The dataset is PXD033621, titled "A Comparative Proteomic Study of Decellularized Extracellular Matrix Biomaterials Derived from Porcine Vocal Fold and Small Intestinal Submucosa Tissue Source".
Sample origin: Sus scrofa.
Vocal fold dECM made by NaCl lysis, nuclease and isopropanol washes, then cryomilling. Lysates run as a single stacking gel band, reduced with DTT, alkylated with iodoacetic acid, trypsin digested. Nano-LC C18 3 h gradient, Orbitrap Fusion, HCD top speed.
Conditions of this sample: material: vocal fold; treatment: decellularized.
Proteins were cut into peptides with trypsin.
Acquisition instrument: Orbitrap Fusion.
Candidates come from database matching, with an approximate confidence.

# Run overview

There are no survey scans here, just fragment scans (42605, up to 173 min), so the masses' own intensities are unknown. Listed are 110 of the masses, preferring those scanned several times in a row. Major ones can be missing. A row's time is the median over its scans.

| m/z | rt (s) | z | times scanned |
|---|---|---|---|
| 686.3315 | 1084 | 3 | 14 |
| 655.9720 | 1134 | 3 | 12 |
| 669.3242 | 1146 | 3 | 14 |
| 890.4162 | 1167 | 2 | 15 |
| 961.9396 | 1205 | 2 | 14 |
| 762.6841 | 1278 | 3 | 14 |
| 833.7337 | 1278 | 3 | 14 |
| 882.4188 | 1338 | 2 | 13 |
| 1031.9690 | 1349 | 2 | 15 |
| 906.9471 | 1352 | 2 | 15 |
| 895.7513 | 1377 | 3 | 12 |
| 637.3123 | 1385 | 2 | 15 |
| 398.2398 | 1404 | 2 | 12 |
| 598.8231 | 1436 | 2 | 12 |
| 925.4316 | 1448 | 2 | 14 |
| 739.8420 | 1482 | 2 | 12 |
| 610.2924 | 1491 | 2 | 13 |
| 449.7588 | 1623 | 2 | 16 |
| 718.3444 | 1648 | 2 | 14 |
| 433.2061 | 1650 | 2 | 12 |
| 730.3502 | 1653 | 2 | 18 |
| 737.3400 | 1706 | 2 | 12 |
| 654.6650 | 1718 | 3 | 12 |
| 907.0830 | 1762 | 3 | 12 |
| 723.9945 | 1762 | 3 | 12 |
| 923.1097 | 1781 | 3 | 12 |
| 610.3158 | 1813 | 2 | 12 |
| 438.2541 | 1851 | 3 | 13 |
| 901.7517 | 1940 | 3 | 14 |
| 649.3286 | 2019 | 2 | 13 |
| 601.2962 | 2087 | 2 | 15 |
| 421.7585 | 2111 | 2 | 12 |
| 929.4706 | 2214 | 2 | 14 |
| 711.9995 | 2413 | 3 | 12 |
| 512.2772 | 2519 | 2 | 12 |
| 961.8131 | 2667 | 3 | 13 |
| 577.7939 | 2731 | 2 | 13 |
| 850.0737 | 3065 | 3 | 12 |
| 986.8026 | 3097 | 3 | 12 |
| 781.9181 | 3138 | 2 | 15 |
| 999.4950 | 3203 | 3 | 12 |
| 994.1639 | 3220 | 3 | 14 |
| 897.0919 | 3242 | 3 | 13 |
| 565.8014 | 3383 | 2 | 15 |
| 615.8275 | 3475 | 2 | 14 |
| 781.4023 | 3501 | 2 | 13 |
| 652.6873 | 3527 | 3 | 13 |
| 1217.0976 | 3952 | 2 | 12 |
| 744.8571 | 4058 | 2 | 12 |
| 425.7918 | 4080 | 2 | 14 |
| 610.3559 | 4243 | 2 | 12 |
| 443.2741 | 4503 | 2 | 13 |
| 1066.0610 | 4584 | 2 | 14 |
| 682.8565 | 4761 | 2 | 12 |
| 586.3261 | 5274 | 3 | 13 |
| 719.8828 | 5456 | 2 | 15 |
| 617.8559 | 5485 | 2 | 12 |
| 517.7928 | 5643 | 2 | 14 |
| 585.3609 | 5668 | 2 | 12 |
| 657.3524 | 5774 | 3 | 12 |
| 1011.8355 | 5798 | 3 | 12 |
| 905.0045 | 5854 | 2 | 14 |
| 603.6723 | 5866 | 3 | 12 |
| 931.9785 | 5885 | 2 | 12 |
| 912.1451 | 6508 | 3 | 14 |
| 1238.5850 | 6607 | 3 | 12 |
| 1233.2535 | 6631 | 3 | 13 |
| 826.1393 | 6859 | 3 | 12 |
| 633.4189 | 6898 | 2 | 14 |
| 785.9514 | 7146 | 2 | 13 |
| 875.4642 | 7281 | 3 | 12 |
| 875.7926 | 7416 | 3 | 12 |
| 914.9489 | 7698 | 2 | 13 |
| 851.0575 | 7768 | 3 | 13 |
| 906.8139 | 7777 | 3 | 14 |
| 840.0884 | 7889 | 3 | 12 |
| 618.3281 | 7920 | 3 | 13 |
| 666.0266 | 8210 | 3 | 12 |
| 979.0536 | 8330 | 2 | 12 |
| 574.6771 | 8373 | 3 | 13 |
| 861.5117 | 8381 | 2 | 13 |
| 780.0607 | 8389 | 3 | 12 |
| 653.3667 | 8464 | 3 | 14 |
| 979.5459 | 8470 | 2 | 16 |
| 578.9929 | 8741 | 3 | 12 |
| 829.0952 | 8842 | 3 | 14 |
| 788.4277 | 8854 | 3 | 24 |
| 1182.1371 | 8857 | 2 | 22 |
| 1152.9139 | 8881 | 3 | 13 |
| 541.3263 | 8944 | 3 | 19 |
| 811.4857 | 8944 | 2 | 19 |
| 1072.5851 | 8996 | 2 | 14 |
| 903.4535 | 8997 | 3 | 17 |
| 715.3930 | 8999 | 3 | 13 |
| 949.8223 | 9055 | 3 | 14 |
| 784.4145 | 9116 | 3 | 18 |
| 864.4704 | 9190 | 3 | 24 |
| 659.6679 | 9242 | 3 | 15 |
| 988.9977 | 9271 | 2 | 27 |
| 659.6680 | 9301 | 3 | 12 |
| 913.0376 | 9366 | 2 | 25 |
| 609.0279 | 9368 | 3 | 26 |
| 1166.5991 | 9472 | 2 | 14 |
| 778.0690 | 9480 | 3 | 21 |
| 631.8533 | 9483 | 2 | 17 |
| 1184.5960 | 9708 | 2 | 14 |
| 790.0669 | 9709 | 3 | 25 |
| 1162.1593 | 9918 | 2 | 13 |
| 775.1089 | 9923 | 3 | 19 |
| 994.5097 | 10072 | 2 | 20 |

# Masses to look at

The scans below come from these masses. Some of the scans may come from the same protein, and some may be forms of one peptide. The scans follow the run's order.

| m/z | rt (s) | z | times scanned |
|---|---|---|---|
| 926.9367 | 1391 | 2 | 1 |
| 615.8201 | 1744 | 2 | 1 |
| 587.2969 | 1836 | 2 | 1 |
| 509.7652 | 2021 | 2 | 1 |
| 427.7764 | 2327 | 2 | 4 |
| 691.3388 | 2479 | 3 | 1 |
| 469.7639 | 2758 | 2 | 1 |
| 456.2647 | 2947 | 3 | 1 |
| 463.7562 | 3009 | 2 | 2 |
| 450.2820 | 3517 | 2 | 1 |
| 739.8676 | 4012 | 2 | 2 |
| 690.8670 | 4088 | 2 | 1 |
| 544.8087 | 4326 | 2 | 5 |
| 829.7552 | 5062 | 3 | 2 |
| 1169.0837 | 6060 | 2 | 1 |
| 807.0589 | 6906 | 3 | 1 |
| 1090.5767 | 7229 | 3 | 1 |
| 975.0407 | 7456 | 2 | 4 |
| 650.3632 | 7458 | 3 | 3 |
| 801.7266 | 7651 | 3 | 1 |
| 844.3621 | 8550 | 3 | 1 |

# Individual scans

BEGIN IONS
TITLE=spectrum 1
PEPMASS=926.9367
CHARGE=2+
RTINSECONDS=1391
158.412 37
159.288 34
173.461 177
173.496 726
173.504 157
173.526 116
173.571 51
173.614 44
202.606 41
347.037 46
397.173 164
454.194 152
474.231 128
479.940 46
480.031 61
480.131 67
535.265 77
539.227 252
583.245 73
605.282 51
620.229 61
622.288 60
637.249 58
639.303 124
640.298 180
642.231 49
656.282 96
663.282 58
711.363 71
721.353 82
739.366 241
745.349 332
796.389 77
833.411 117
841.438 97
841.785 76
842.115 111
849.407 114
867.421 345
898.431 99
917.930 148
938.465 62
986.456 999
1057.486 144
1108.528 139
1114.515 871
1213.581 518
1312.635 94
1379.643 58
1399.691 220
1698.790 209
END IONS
Candidate peptides:
1) GPP[Oxidation]GESVVGAP[Oxidation]GAP[Oxidation]GTP[Oxidation]GER [70%]
Protein: Collagen alpha-1(VII) chain (COL7A1, F1SKM1), if the peptide is right
Explained peaks:
  474.231 y4
  745.349 y7
  986.456 y10
  1057.486 y11
  1114.515 y12
  1213.581 y13
  1399.691 y15
  1698.790 y18
  898.431 y19++
  454.194 b5
  640.298 b7
  739.366 b8
  796.389 b9
  867.421 b10
  1108.528 b13
  1379.643 b16
  622.288 b7-H2O
  721.353 b8-H2O
  849.407 b10-H2O
  917.930 p-H2O++
  397.173 internal PP[Oxidation]GE

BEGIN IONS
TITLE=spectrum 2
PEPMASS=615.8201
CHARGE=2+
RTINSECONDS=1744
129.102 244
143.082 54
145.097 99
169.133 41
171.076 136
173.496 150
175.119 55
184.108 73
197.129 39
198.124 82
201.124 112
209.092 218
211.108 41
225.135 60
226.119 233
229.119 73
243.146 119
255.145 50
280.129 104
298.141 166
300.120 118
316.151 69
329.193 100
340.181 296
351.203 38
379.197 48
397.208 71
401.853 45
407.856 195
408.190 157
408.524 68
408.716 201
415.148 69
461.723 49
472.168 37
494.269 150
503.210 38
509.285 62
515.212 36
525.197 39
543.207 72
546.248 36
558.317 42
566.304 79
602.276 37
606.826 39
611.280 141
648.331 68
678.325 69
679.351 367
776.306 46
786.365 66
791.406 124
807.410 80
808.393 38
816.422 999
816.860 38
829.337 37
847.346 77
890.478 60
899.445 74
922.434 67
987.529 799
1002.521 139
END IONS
Candidate peptides:
1) EVSVPAGETSVR [90%]
Protein: Collagen alpha-1(VII) chain (COL7A1, F1SKM1)
Explained peaks:
  175.119 y1
  648.331 y6
  816.422 y8
  408.716 y8++
  1002.521 y10
  229.119 b2
  316.151 b3
  211.108 b2-H2O
  298.141 b3-H2O
  397.208 b4-H2O
  201.124 a2
  226.119 internal PAG

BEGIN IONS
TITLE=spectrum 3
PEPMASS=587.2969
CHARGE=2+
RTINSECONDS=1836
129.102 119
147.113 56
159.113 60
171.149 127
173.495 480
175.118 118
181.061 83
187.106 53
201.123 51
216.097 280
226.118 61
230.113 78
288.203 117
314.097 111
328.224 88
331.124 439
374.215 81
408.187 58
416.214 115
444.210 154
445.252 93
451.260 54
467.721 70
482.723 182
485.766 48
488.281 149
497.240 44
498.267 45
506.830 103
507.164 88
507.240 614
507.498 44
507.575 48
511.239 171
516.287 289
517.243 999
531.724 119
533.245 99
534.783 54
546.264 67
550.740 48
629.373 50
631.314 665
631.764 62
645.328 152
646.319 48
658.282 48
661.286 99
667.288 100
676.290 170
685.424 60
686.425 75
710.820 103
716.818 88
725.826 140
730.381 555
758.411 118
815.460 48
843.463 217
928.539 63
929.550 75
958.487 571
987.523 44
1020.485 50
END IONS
Candidate peptides:
1) SQDLVDAAAQR [99%]
Protein: Collagen alpha-1(VII) chain (COL7A1, F1SKM1)
Explained peaks:
  175.118 y1
  374.215 y3
  445.252 y4
  516.287 y5
  631.314 y6
  730.381 y7
  843.463 y8
  958.487 y9
  216.097 b2
  331.124 b3
  444.210 b4
  314.097 b3-NH3
  416.214 a4

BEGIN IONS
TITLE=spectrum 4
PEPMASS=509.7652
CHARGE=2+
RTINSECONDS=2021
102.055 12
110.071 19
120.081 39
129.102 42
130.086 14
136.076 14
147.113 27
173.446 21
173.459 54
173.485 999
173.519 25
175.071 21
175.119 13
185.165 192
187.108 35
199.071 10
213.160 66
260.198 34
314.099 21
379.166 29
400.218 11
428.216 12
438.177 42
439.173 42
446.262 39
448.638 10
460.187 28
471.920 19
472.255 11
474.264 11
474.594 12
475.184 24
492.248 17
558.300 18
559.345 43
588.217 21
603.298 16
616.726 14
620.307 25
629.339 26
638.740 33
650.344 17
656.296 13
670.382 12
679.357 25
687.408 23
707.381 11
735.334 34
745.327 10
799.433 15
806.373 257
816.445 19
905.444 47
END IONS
Candidate peptides:
1) IVADQLC[Carboxymethyl]AK [99%]
Protein: IST1 homolog (IST1, A0A4X1SM24)
Explained peaks:
  147.113 y1
  379.166 y3
  492.248 y4
  620.307 y5
  735.334 y6
  806.373 y7
  905.444 y8
  213.160 b2
  129.102 y1-H2O
  130.086 y1-NH3
  185.165 a2
  428.216 internal ADQL

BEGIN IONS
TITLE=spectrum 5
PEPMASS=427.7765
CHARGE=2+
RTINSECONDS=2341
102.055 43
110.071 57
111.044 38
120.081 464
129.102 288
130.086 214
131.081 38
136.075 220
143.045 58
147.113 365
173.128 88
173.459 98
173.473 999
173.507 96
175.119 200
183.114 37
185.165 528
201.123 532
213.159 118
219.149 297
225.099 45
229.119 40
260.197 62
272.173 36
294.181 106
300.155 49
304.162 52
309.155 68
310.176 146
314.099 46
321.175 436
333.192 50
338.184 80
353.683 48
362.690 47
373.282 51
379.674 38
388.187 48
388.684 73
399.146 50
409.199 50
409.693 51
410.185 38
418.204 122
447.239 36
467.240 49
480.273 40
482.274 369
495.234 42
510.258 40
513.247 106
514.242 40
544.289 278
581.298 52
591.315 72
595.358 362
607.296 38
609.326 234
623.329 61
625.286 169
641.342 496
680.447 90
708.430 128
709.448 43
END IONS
Candidate peptides: none found

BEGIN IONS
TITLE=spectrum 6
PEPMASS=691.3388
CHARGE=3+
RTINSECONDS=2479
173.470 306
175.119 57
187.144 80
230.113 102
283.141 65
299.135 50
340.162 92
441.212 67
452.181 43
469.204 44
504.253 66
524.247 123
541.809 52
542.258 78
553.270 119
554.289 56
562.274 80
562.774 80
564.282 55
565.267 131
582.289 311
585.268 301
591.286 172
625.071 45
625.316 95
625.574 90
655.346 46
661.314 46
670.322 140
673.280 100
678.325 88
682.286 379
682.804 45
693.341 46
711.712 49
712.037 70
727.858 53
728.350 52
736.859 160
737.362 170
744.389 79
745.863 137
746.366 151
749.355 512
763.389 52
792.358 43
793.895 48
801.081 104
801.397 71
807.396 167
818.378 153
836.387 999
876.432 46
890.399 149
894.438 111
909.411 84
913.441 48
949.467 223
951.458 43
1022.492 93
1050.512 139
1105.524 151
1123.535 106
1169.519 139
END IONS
Candidate peptides:
1) GPGQELPGASQTLSGTSNSQR [99%]
Protein: Collagen alpha-1(VII) chain (COL7A1, F1SKM1)
Explained peaks:
  175.119 y1
  504.253 y4
  591.286 y5
  749.355 y7
  836.387 y8
  949.467 y9
  1050.512 y10
  745.863 y15++
  340.162 b4
  469.204 b5
  582.289 b6
  807.396 b9
  894.438 b10
  1022.492 b11
  1123.535 b12
  818.378 y8-H2O
  736.859 y15-H2O++
  793.895 y16-NH3++
  452.181 b5-NH3
  564.282 b6-H2O
  565.267 b6-NH3
  1105.524 b12-H2O
  441.212 a5
  230.113 internal QT
  283.141 internal PGQ
  542.258 internal PGASQT
  737.362 y15-H2O++ isotope
  746.366 y15++ isotope

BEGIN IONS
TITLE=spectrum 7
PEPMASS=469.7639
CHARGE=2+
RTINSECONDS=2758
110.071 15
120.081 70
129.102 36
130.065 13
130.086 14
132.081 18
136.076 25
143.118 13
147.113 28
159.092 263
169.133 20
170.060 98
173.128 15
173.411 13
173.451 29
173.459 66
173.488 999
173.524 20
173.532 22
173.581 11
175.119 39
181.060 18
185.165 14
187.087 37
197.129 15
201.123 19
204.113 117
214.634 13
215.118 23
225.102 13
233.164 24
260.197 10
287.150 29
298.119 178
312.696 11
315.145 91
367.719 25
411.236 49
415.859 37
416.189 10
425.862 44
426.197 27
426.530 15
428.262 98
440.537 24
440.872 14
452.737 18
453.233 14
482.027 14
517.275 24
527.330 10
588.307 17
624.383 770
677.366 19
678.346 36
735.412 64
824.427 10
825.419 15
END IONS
Candidate peptides:
1) WQPVPGVR [98%]
Protein: Collagen alpha-1(VII) chain (COL7A1, F1SKM1)
Explained peaks:
  175.119 y1
  428.262 y4
  214.634 y4++
  527.330 y5
  624.383 y6
  312.696 y6++
  315.145 b2
  411.236 y4-NH3
  735.412 y7-NH3
  298.119 b2-NH3
  287.150 a2
  169.133 internal PV-CO
  197.129 internal PV
  159.092 Imm-W

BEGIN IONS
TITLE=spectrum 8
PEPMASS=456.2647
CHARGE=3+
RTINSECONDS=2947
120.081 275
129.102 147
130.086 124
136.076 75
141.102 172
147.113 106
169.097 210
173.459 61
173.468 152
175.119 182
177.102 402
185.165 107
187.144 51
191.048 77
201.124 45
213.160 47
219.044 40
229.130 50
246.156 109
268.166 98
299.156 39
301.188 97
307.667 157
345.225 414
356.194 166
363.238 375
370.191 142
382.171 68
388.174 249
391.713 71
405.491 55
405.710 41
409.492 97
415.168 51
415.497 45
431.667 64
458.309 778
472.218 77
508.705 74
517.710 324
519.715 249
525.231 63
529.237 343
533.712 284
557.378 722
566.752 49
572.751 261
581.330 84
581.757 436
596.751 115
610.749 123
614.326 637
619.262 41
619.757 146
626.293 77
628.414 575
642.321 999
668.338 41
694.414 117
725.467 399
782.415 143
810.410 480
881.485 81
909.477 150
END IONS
Candidate peptides:
1) GREEGLPAVIVAR [99%]
Protein: Collagen alpha-1(VII) chain (COL7A1, F1SKM1)
Explained peaks:
  175.119 y1
  246.156 y2
  345.225 y3
  458.309 y4
  557.378 y5
  628.414 y6
  725.467 y7
  363.238 y7++
  472.218 b4
  529.237 b5
  642.321 b6
  370.191 b7++
  810.410 b8
  405.710 b8++
  909.477 b9
  229.130 y2-NH3
  614.326 a6
  782.415 a8
  881.485 a9
  141.102 internal PA-CO
  169.097 internal PA
  185.165 internal VI-CO
  213.160 internal VI
  268.166 internal GLP

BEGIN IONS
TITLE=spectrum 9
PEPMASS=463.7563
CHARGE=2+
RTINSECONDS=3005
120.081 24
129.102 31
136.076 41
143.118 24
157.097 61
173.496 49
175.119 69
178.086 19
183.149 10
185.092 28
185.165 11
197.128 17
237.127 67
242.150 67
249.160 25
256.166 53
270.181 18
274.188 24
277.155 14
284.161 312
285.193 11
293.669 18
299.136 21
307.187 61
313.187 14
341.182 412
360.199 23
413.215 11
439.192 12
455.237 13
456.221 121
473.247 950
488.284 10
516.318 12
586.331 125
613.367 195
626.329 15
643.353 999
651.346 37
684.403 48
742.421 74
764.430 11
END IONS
Candidate peptides: not identified

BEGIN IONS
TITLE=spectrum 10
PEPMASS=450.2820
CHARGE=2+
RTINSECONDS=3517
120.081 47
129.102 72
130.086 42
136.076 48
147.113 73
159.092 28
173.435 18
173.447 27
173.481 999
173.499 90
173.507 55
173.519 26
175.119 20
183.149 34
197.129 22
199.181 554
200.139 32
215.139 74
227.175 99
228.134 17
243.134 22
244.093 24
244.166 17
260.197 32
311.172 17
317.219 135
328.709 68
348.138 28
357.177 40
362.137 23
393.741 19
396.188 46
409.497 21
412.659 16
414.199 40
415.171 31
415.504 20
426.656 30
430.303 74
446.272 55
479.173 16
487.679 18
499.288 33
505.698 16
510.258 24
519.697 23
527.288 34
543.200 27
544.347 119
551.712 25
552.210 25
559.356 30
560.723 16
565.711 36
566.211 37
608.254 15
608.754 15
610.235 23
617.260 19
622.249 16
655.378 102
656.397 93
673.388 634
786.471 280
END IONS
Candidate peptides:
1) LLENIGLK [99%]
Protein: Collagen alpha-1(VII) chain (COL7A1, F1SKM1)
Explained peaks:
  147.113 y1
  260.197 y2
  317.219 y3
  430.303 y4
  544.347 y5
  673.388 y6
  786.471 y7
  393.741 y7++
  227.175 b2
  129.102 y1-H2O
  130.086 y1-NH3
  655.378 y6-H2O
  199.181 a2
  200.139 internal NI-CO
  215.139 internal LE-CO
  228.134 internal NI
  243.134 internal LE
  244.093 internal EN
  357.177 internal LEN
  414.199 internal ENIG

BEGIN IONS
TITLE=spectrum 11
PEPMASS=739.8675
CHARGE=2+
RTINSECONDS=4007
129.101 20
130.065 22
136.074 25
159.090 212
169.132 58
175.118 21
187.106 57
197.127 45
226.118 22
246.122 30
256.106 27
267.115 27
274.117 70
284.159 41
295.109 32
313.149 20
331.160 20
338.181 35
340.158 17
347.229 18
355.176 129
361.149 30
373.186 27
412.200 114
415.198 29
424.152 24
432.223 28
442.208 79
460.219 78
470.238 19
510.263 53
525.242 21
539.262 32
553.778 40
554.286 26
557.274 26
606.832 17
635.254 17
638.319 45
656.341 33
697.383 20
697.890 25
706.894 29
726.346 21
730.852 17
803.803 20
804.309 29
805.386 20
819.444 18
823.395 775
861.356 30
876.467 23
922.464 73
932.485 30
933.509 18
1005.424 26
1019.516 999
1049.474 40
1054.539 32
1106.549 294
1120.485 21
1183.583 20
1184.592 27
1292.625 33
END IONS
Candidate peptides:
1) VSWSPVPSATEYR [99%]
Protein: Collagen alpha-1(VII) chain (COL7A1, F1SKM1)
Explained peaks:
  175.118 y1
  338.181 y2
  726.346 y6
  823.395 y7
  412.200 y7++
  922.464 y8
  1019.516 y9
  510.263 y9++
  1106.549 y10
  553.778 y10++
  1292.625 y11
  187.106 b2
  373.186 b3
  460.219 b4
  557.274 b5
  656.341 b6
  805.386 y7-H2O
  355.176 b3-H2O
  442.208 b4-H2O
  539.262 b5-H2O
  432.223 a4
  169.132 internal PV-CO
  197.127 internal PV
  246.122 internal SW-CO
  256.106 internal SW-H2O
  274.117 internal SW
  284.159 internal SPV
  361.149 internal SWS
  470.238 internal WSPV
  136.074 Imm-Y
  159.090 Imm-W

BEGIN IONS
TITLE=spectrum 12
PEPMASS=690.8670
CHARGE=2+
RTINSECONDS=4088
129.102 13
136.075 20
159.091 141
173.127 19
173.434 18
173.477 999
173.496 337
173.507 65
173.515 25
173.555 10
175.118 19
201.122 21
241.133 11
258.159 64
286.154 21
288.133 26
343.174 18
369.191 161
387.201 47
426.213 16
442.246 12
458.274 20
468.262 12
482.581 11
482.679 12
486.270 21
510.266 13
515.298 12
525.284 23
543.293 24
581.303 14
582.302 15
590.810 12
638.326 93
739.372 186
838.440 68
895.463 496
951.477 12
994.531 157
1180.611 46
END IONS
Candidate peptides:
1) VTWVGVTGATAYR [99%]
Protein: Collagen alpha-1(VII) chain (COL7A1, F1SKM1)
Explained peaks:
  175.118 y1
  510.266 y4
  581.303 y5
  638.326 y6
  739.372 y7
  838.440 y8
  895.463 y9
  994.531 y10
  1180.611 y11
  590.810 y11++
  201.122 b2
  387.201 b3
  486.270 b4
  543.293 b5
  369.191 b3-H2O
  468.262 b4-H2O
  525.284 b5-H2O
  173.127 a2
  458.274 a4
  515.298 a5
  258.159 internal WV-CO
  286.154 internal WV
  288.133 internal TW
  343.174 internal WVG
  442.246 internal WVGV
  136.075 Imm-Y
  159.091 Imm-W

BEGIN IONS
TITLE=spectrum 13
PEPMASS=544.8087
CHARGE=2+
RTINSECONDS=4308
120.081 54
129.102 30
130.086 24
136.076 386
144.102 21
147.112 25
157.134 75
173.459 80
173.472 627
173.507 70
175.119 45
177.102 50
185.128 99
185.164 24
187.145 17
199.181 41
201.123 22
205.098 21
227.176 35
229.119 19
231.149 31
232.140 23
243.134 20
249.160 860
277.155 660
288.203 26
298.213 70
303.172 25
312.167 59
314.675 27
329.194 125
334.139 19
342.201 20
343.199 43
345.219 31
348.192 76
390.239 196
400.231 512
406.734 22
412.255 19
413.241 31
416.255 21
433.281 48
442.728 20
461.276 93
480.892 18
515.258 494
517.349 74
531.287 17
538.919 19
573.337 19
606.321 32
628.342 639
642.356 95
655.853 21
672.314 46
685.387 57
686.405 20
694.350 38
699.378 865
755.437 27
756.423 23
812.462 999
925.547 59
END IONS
Candidate peptides:
1) YLLALDAPGR [99%]
Protein: Collagen alpha-1(VII) chain (COL7A1, F1SKM1)
Explained peaks:
  175.119 y1
  232.140 y2
  329.194 y3
  400.231 y4
  515.258 y5
  628.342 y6
  314.675 y6++
  699.378 y7
  812.462 y8
  406.734 y8++
  925.547 y9
  277.155 b2
  390.239 b3
  461.276 b4
  312.167 y3-NH3
  249.160 a2
  433.281 a4
  157.134 internal LA-CO
  185.128 internal LA
  199.181 internal LL-CO
  201.123 internal LD-CO
  227.176 internal LL
  229.119 internal LD
  298.213 internal LLA
  413.241 internal LALD
  136.076 Imm-Y

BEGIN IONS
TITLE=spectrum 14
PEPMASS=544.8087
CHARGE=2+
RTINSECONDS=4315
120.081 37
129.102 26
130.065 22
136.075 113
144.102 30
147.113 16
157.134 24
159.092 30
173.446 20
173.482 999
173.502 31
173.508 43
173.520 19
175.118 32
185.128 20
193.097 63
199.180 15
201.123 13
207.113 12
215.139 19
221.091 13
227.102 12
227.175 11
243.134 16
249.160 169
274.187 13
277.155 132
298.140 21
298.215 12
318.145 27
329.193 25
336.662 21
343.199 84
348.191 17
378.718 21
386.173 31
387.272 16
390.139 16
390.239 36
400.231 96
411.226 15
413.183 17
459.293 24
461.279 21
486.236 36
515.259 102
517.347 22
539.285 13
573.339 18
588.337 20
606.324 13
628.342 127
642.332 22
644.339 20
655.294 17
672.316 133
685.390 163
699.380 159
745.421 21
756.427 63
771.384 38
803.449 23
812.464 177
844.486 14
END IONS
The same precursor as scan 13 and at about the same time. The peaks in common include scan 13's b4, y1, y3, y4, y5, y6, y7 and y8.
Candidate peptides:
1) YLLALDAPGR [99%]
Protein: Collagen alpha-1(VII) chain (COL7A1, F1SKM1)
Explained peaks:
  175.118 y1
  329.193 y3
  400.231 y4
  515.259 y5
  628.342 y6
  699.380 y7
  812.464 y8
  277.155 b2
  390.239 b3
  461.279 b4
  249.160 a2
  298.215 internal LLA
  136.075 Imm-Y

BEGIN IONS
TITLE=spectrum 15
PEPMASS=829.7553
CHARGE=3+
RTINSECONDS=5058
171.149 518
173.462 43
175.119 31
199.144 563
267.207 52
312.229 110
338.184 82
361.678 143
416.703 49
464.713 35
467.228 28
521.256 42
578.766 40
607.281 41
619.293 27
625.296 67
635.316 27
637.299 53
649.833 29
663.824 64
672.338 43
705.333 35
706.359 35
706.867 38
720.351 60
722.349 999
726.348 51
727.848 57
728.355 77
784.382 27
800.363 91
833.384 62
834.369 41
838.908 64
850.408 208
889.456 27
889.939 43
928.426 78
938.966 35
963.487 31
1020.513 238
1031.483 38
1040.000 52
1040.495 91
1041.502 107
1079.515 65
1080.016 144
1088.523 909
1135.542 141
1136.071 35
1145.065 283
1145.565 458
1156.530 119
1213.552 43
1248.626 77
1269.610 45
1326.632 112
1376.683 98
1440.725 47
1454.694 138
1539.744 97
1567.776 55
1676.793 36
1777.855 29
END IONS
Candidate peptides:
1) VVLPSDVTHYQLDGLQPGTEYR [99%]
Protein: Collagen alpha-1(VII) chain (COL7A1, F1SKM1)
Explained peaks:
  175.119 y1
  338.184 y2
  467.228 y3
  625.296 y5
  722.349 y6
  361.678 y6++
  850.408 y7
  963.487 y8
  1020.513 y9
  1135.542 y10
  1248.626 y11
  1376.683 y12
  1539.744 y13
  838.908 y14++
  1777.855 y15
  938.966 y16++
  1040.000 y18++
  1088.523 y19++
  1145.065 y20++
  199.144 b2
  312.229 b3
  607.281 y5-H2O
  833.384 y7-NH3
  416.703 y7-H2O++
  1031.483 y18-NH3++
  1079.515 y19-H2O++
  1080.016 y19-NH3++
  171.149 a2
  637.299 internal PSDVTH
  1040.495 y18++ isotope
  1145.565 y20++ isotope

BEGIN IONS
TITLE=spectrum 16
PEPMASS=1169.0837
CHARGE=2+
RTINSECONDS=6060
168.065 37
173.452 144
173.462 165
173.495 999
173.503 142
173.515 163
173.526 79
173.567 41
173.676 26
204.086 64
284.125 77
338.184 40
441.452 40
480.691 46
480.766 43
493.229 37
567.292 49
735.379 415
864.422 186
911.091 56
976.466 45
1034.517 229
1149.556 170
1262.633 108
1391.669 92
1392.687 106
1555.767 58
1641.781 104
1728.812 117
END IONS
Candidate peptides:
1) VLGPELSSYELDGLEPATQYR [99%]
Protein: Collagen alpha-1(VII) chain (COL7A1, F1SKM1)
Explained peaks:
  338.184 y2
  567.292 y4
  735.379 y6
  864.422 y7
  1034.517 y9
  1149.556 y10
  1262.633 y11
  1391.669 y12
  1641.781 y14
  1728.812 y15
  284.125 internal GPE
  493.229 internal SYEL

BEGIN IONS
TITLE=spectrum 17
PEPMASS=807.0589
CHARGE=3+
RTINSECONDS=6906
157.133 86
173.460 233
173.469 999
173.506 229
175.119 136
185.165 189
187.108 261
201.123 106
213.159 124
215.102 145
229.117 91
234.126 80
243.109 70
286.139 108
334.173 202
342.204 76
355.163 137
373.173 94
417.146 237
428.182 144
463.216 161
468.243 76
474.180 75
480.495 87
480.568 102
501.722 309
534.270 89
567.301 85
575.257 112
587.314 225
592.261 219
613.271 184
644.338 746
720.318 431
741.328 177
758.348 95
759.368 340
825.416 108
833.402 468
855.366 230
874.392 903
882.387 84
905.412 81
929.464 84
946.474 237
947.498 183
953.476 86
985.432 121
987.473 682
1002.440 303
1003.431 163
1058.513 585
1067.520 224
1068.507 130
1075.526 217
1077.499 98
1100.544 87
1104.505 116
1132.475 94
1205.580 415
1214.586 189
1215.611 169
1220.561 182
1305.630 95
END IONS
Candidate peptides:
1) LVPGM[Oxidation]DPVQNFFAIDDGPSLDR [98%]
Protein: Collagen alpha-1(VII) chain (COL7A1, F1SKM1)
Explained peaks:
  175.119 y1
  587.314 y5
  644.338 y6
  759.368 y7
  874.392 y8
  987.473 y9
  1058.513 y10
  1205.580 y11
  213.159 b2
  825.416 b8
  953.476 b9
  1067.520 b10
  1214.586 b11
  185.165 a2
  417.146 internal PGM[Oxidation]D

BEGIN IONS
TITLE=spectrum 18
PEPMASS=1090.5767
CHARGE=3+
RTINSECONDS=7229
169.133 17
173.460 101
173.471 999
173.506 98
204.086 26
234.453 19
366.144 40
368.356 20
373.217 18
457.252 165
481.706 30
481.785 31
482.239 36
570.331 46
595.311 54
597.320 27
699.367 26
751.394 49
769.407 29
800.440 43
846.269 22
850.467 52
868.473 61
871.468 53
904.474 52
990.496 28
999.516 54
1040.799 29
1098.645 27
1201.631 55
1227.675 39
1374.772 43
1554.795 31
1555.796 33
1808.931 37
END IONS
Candidate peptides:
1) EVATPATVVPTGPELPVGPVMDLQATELPGQR [90%]
Protein: Collagen alpha-1(VII) chain (COL7A1, F1SKM1)
Explained peaks:
  457.252 y4
  570.331 y5
  699.367 y6
  800.440 y7
  871.468 y8
  999.516 y9
  1554.795 y14
  904.474 y17++
  1201.631 y23++
  769.407 b8
  868.473 b9
  751.394 b8-H2O
  850.467 b9-H2O
  595.311 internal PTGPEL
  1555.796 y14 isotope

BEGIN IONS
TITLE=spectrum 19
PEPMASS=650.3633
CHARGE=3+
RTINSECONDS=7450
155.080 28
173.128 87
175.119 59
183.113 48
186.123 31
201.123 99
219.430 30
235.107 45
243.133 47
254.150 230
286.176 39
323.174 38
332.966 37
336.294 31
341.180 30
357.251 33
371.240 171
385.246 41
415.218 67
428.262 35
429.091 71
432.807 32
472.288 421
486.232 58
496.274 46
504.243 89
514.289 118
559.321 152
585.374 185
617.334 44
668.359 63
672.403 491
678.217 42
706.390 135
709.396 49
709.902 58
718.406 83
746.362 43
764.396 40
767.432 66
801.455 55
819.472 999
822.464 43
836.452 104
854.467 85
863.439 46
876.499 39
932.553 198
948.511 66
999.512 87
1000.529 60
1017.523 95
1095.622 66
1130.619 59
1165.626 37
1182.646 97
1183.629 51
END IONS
Candidate peptides:
1) VTALEPGVSYIFSLTPVR [99%]
Protein: Collagen alpha-1(VII) chain (COL7A1, F1SKM1)
Explained peaks:
  175.119 y1
  371.240 y3
  186.123 y3++
  472.288 y4
  585.374 y5
  672.403 y6
  819.472 y7
  932.553 y8
  1095.622 y9
  1182.646 y10
  718.406 y13++
  201.123 b2
  385.246 b4
  514.289 b5
  668.359 b7
  767.432 b8
  854.467 b9
  1017.523 b10
  1130.619 b11
  801.455 y7-H2O
  1165.626 y10-NH3
  709.396 y13-H2O++
  183.113 b2-H2O
  254.150 b3-H2O
  496.274 b5-H2O
  836.452 b9-H2O
  999.512 b10-H2O
  173.128 a2
  357.251 a4
  155.080 internal PG
  235.107 internal FS
  243.133 internal LE
  286.176 internal TAL
  341.180 internal PGVS
  415.218 internal TALE
  504.243 internal PGVSY
  617.334 internal PGVSYI
  709.902 y13-H2O++ isotope

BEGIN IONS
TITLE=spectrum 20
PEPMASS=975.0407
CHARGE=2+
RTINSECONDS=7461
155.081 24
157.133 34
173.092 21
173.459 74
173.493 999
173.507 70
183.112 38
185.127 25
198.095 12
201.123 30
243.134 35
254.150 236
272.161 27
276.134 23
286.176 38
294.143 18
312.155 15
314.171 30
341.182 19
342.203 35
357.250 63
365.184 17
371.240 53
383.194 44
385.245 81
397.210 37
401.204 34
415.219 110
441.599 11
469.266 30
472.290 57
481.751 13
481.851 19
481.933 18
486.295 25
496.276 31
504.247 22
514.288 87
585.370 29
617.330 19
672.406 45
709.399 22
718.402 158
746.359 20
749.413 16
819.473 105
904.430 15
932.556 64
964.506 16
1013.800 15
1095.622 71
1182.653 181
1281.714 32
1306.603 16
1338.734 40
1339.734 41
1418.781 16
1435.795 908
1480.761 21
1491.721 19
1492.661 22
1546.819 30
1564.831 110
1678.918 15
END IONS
The same neutral mass as scan 19, in a different charge state and at about the same time. The peaks in common include that scan's y4, y5, y6, y7, y8, y9, y10 and y13++.
Candidate peptides:
1) VTALEPGVSYIFSLTPVR [99%]
Protein: Collagen alpha-1(VII) chain (COL7A1, F1SKM1)
Explained peaks:
  371.240 y3
  472.290 y4
  585.370 y5
  672.406 y6
  819.473 y7
  932.556 y8
  1095.622 y9
  1182.653 y10
  1281.714 y11
  1338.734 y12
  1435.795 y13
  718.402 y13++
  1564.831 y14
  201.123 b2
  272.161 b3
  385.245 b4
  514.288 b5
  1418.781 y13-NH3
  709.399 y13-H2O++
  1546.819 y14-H2O
  183.112 b2-H2O
  254.150 b3-H2O
  496.276 b5-H2O
  749.413 b8-H2O
  357.250 a4
  486.295 a5
  155.081 internal PG
  157.133 internal AL-CO
  173.092 internal TA
  185.127 internal AL
  243.134 internal LE
  286.176 internal TAL
  314.171 internal ALE
  341.182 internal PGVS
  383.194 internal EPGV
  397.210 internal LEPG
  415.219 internal TALE
  504.247 internal PGVSY
  617.330 internal PGVSYI
  1339.734 y12 isotope

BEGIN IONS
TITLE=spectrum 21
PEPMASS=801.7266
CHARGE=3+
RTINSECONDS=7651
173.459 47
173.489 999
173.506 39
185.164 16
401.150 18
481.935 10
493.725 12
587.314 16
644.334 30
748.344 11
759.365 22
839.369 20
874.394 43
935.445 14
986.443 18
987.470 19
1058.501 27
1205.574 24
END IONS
Relative to scan 17, this peptide measures about 16.00 Da lighter. Shared peaks include scan 17's y5, y6, y7, y8, y9, y10 and y11.
Candidate peptides:
1) LVPGMDPVQNFFAIDDGPSLDR [90%]
Protein: Collagen alpha-1(VII) chain (COL7A1, F1SKM1)
Explained peaks:
  587.314 y5
  644.334 y6
  759.365 y7
  874.394 y8
  987.470 y9
  1058.501 y10
  1205.574 y11
  185.164 a2

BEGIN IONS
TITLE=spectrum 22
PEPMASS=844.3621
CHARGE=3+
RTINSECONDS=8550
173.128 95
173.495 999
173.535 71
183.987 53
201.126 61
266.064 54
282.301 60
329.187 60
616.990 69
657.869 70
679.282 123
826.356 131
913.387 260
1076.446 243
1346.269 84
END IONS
Candidate peptides:
1) SLDDSC[Carboxymethyl]SQLTSFLYSFC[Carboxymethyl]QQSR [90%]
Protein: Glycogen [starch] synthase (A0A8D0UKD8)
Explained peaks:
  679.282 y5
  826.356 y6
  913.387 y7
  1076.446 y8
  201.126 b2
  173.128 a2

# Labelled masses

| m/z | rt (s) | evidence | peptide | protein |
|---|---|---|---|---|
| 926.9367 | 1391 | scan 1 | GPP[Oxidation]GESVVGAP[Oxidation]GAP[Oxidation]GTP[Oxidation]GER (uncertain) | COL7A1, if the peptide is right |
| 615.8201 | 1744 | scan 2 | EVSVPAGETSVR | COL7A1 |
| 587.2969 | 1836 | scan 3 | SQDLVDAAAQR | COL7A1 |
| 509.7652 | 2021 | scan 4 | IVADQLC[Carboxymethyl]AK | IST1 |
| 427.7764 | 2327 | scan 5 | unlabelled | - |
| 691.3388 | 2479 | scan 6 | GPGQELPGASQTLSGTSNSQR | COL7A1 |
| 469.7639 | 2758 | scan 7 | WQPVPGVR | COL7A1 |
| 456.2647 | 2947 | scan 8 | GREEGLPAVIVAR | COL7A1 |
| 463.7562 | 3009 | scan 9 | unlabelled | - |
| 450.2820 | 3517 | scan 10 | LLENIGLK | COL7A1 |
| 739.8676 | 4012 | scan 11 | VSWSPVPSATEYR | COL7A1 |
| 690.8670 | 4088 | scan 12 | VTWVGVTGATAYR | COL7A1 |
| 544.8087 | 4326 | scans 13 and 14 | YLLALDAPGR | COL7A1 |
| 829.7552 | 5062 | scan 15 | VVLPSDVTHYQLDGLQPGTEYR | COL7A1 |
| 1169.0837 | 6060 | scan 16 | VLGPELSSYELDGLEPATQYR | COL7A1 |
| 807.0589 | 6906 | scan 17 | LVPGM[Oxidation]DPVQNFFAIDDGPSLDR | COL7A1 |
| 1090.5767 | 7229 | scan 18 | EVATPATVVPTGPELPVGPVMDLQATELPGQR | COL7A1 |
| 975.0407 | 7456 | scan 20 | VTALEPGVSYIFSLTPVR | COL7A1 |
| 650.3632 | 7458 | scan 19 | VTALEPGVSYIFSLTPVR | COL7A1 |
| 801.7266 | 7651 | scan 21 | LVPGMDPVQNFFAIDDGPSLDR | COL7A1 |
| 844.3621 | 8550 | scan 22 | SLDDSC[Carboxymethyl]SQLTSFLYSFC[Carboxymethyl]QQSR | Glycogen [starch] synthase (A0A8D0UKD8) |

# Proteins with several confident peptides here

- Scans 2, 3, 6, 7, 8, 10, 11, 12, 13, 14, 15, 16, 17, 18, 19, 20 and 21: 14 peptides of Collagen alpha-1(VII) chain (COL7A1, F1SKM1). These scans cover residues 152-162, 282-293, 460-481, 492-523, 526-538, 670-682, 794-806, 887-894, 911-931, 994-1032, 1144-1153, 1203-1224 and 1941-1948 of its 2938 residues. Scan 1 may belong here too.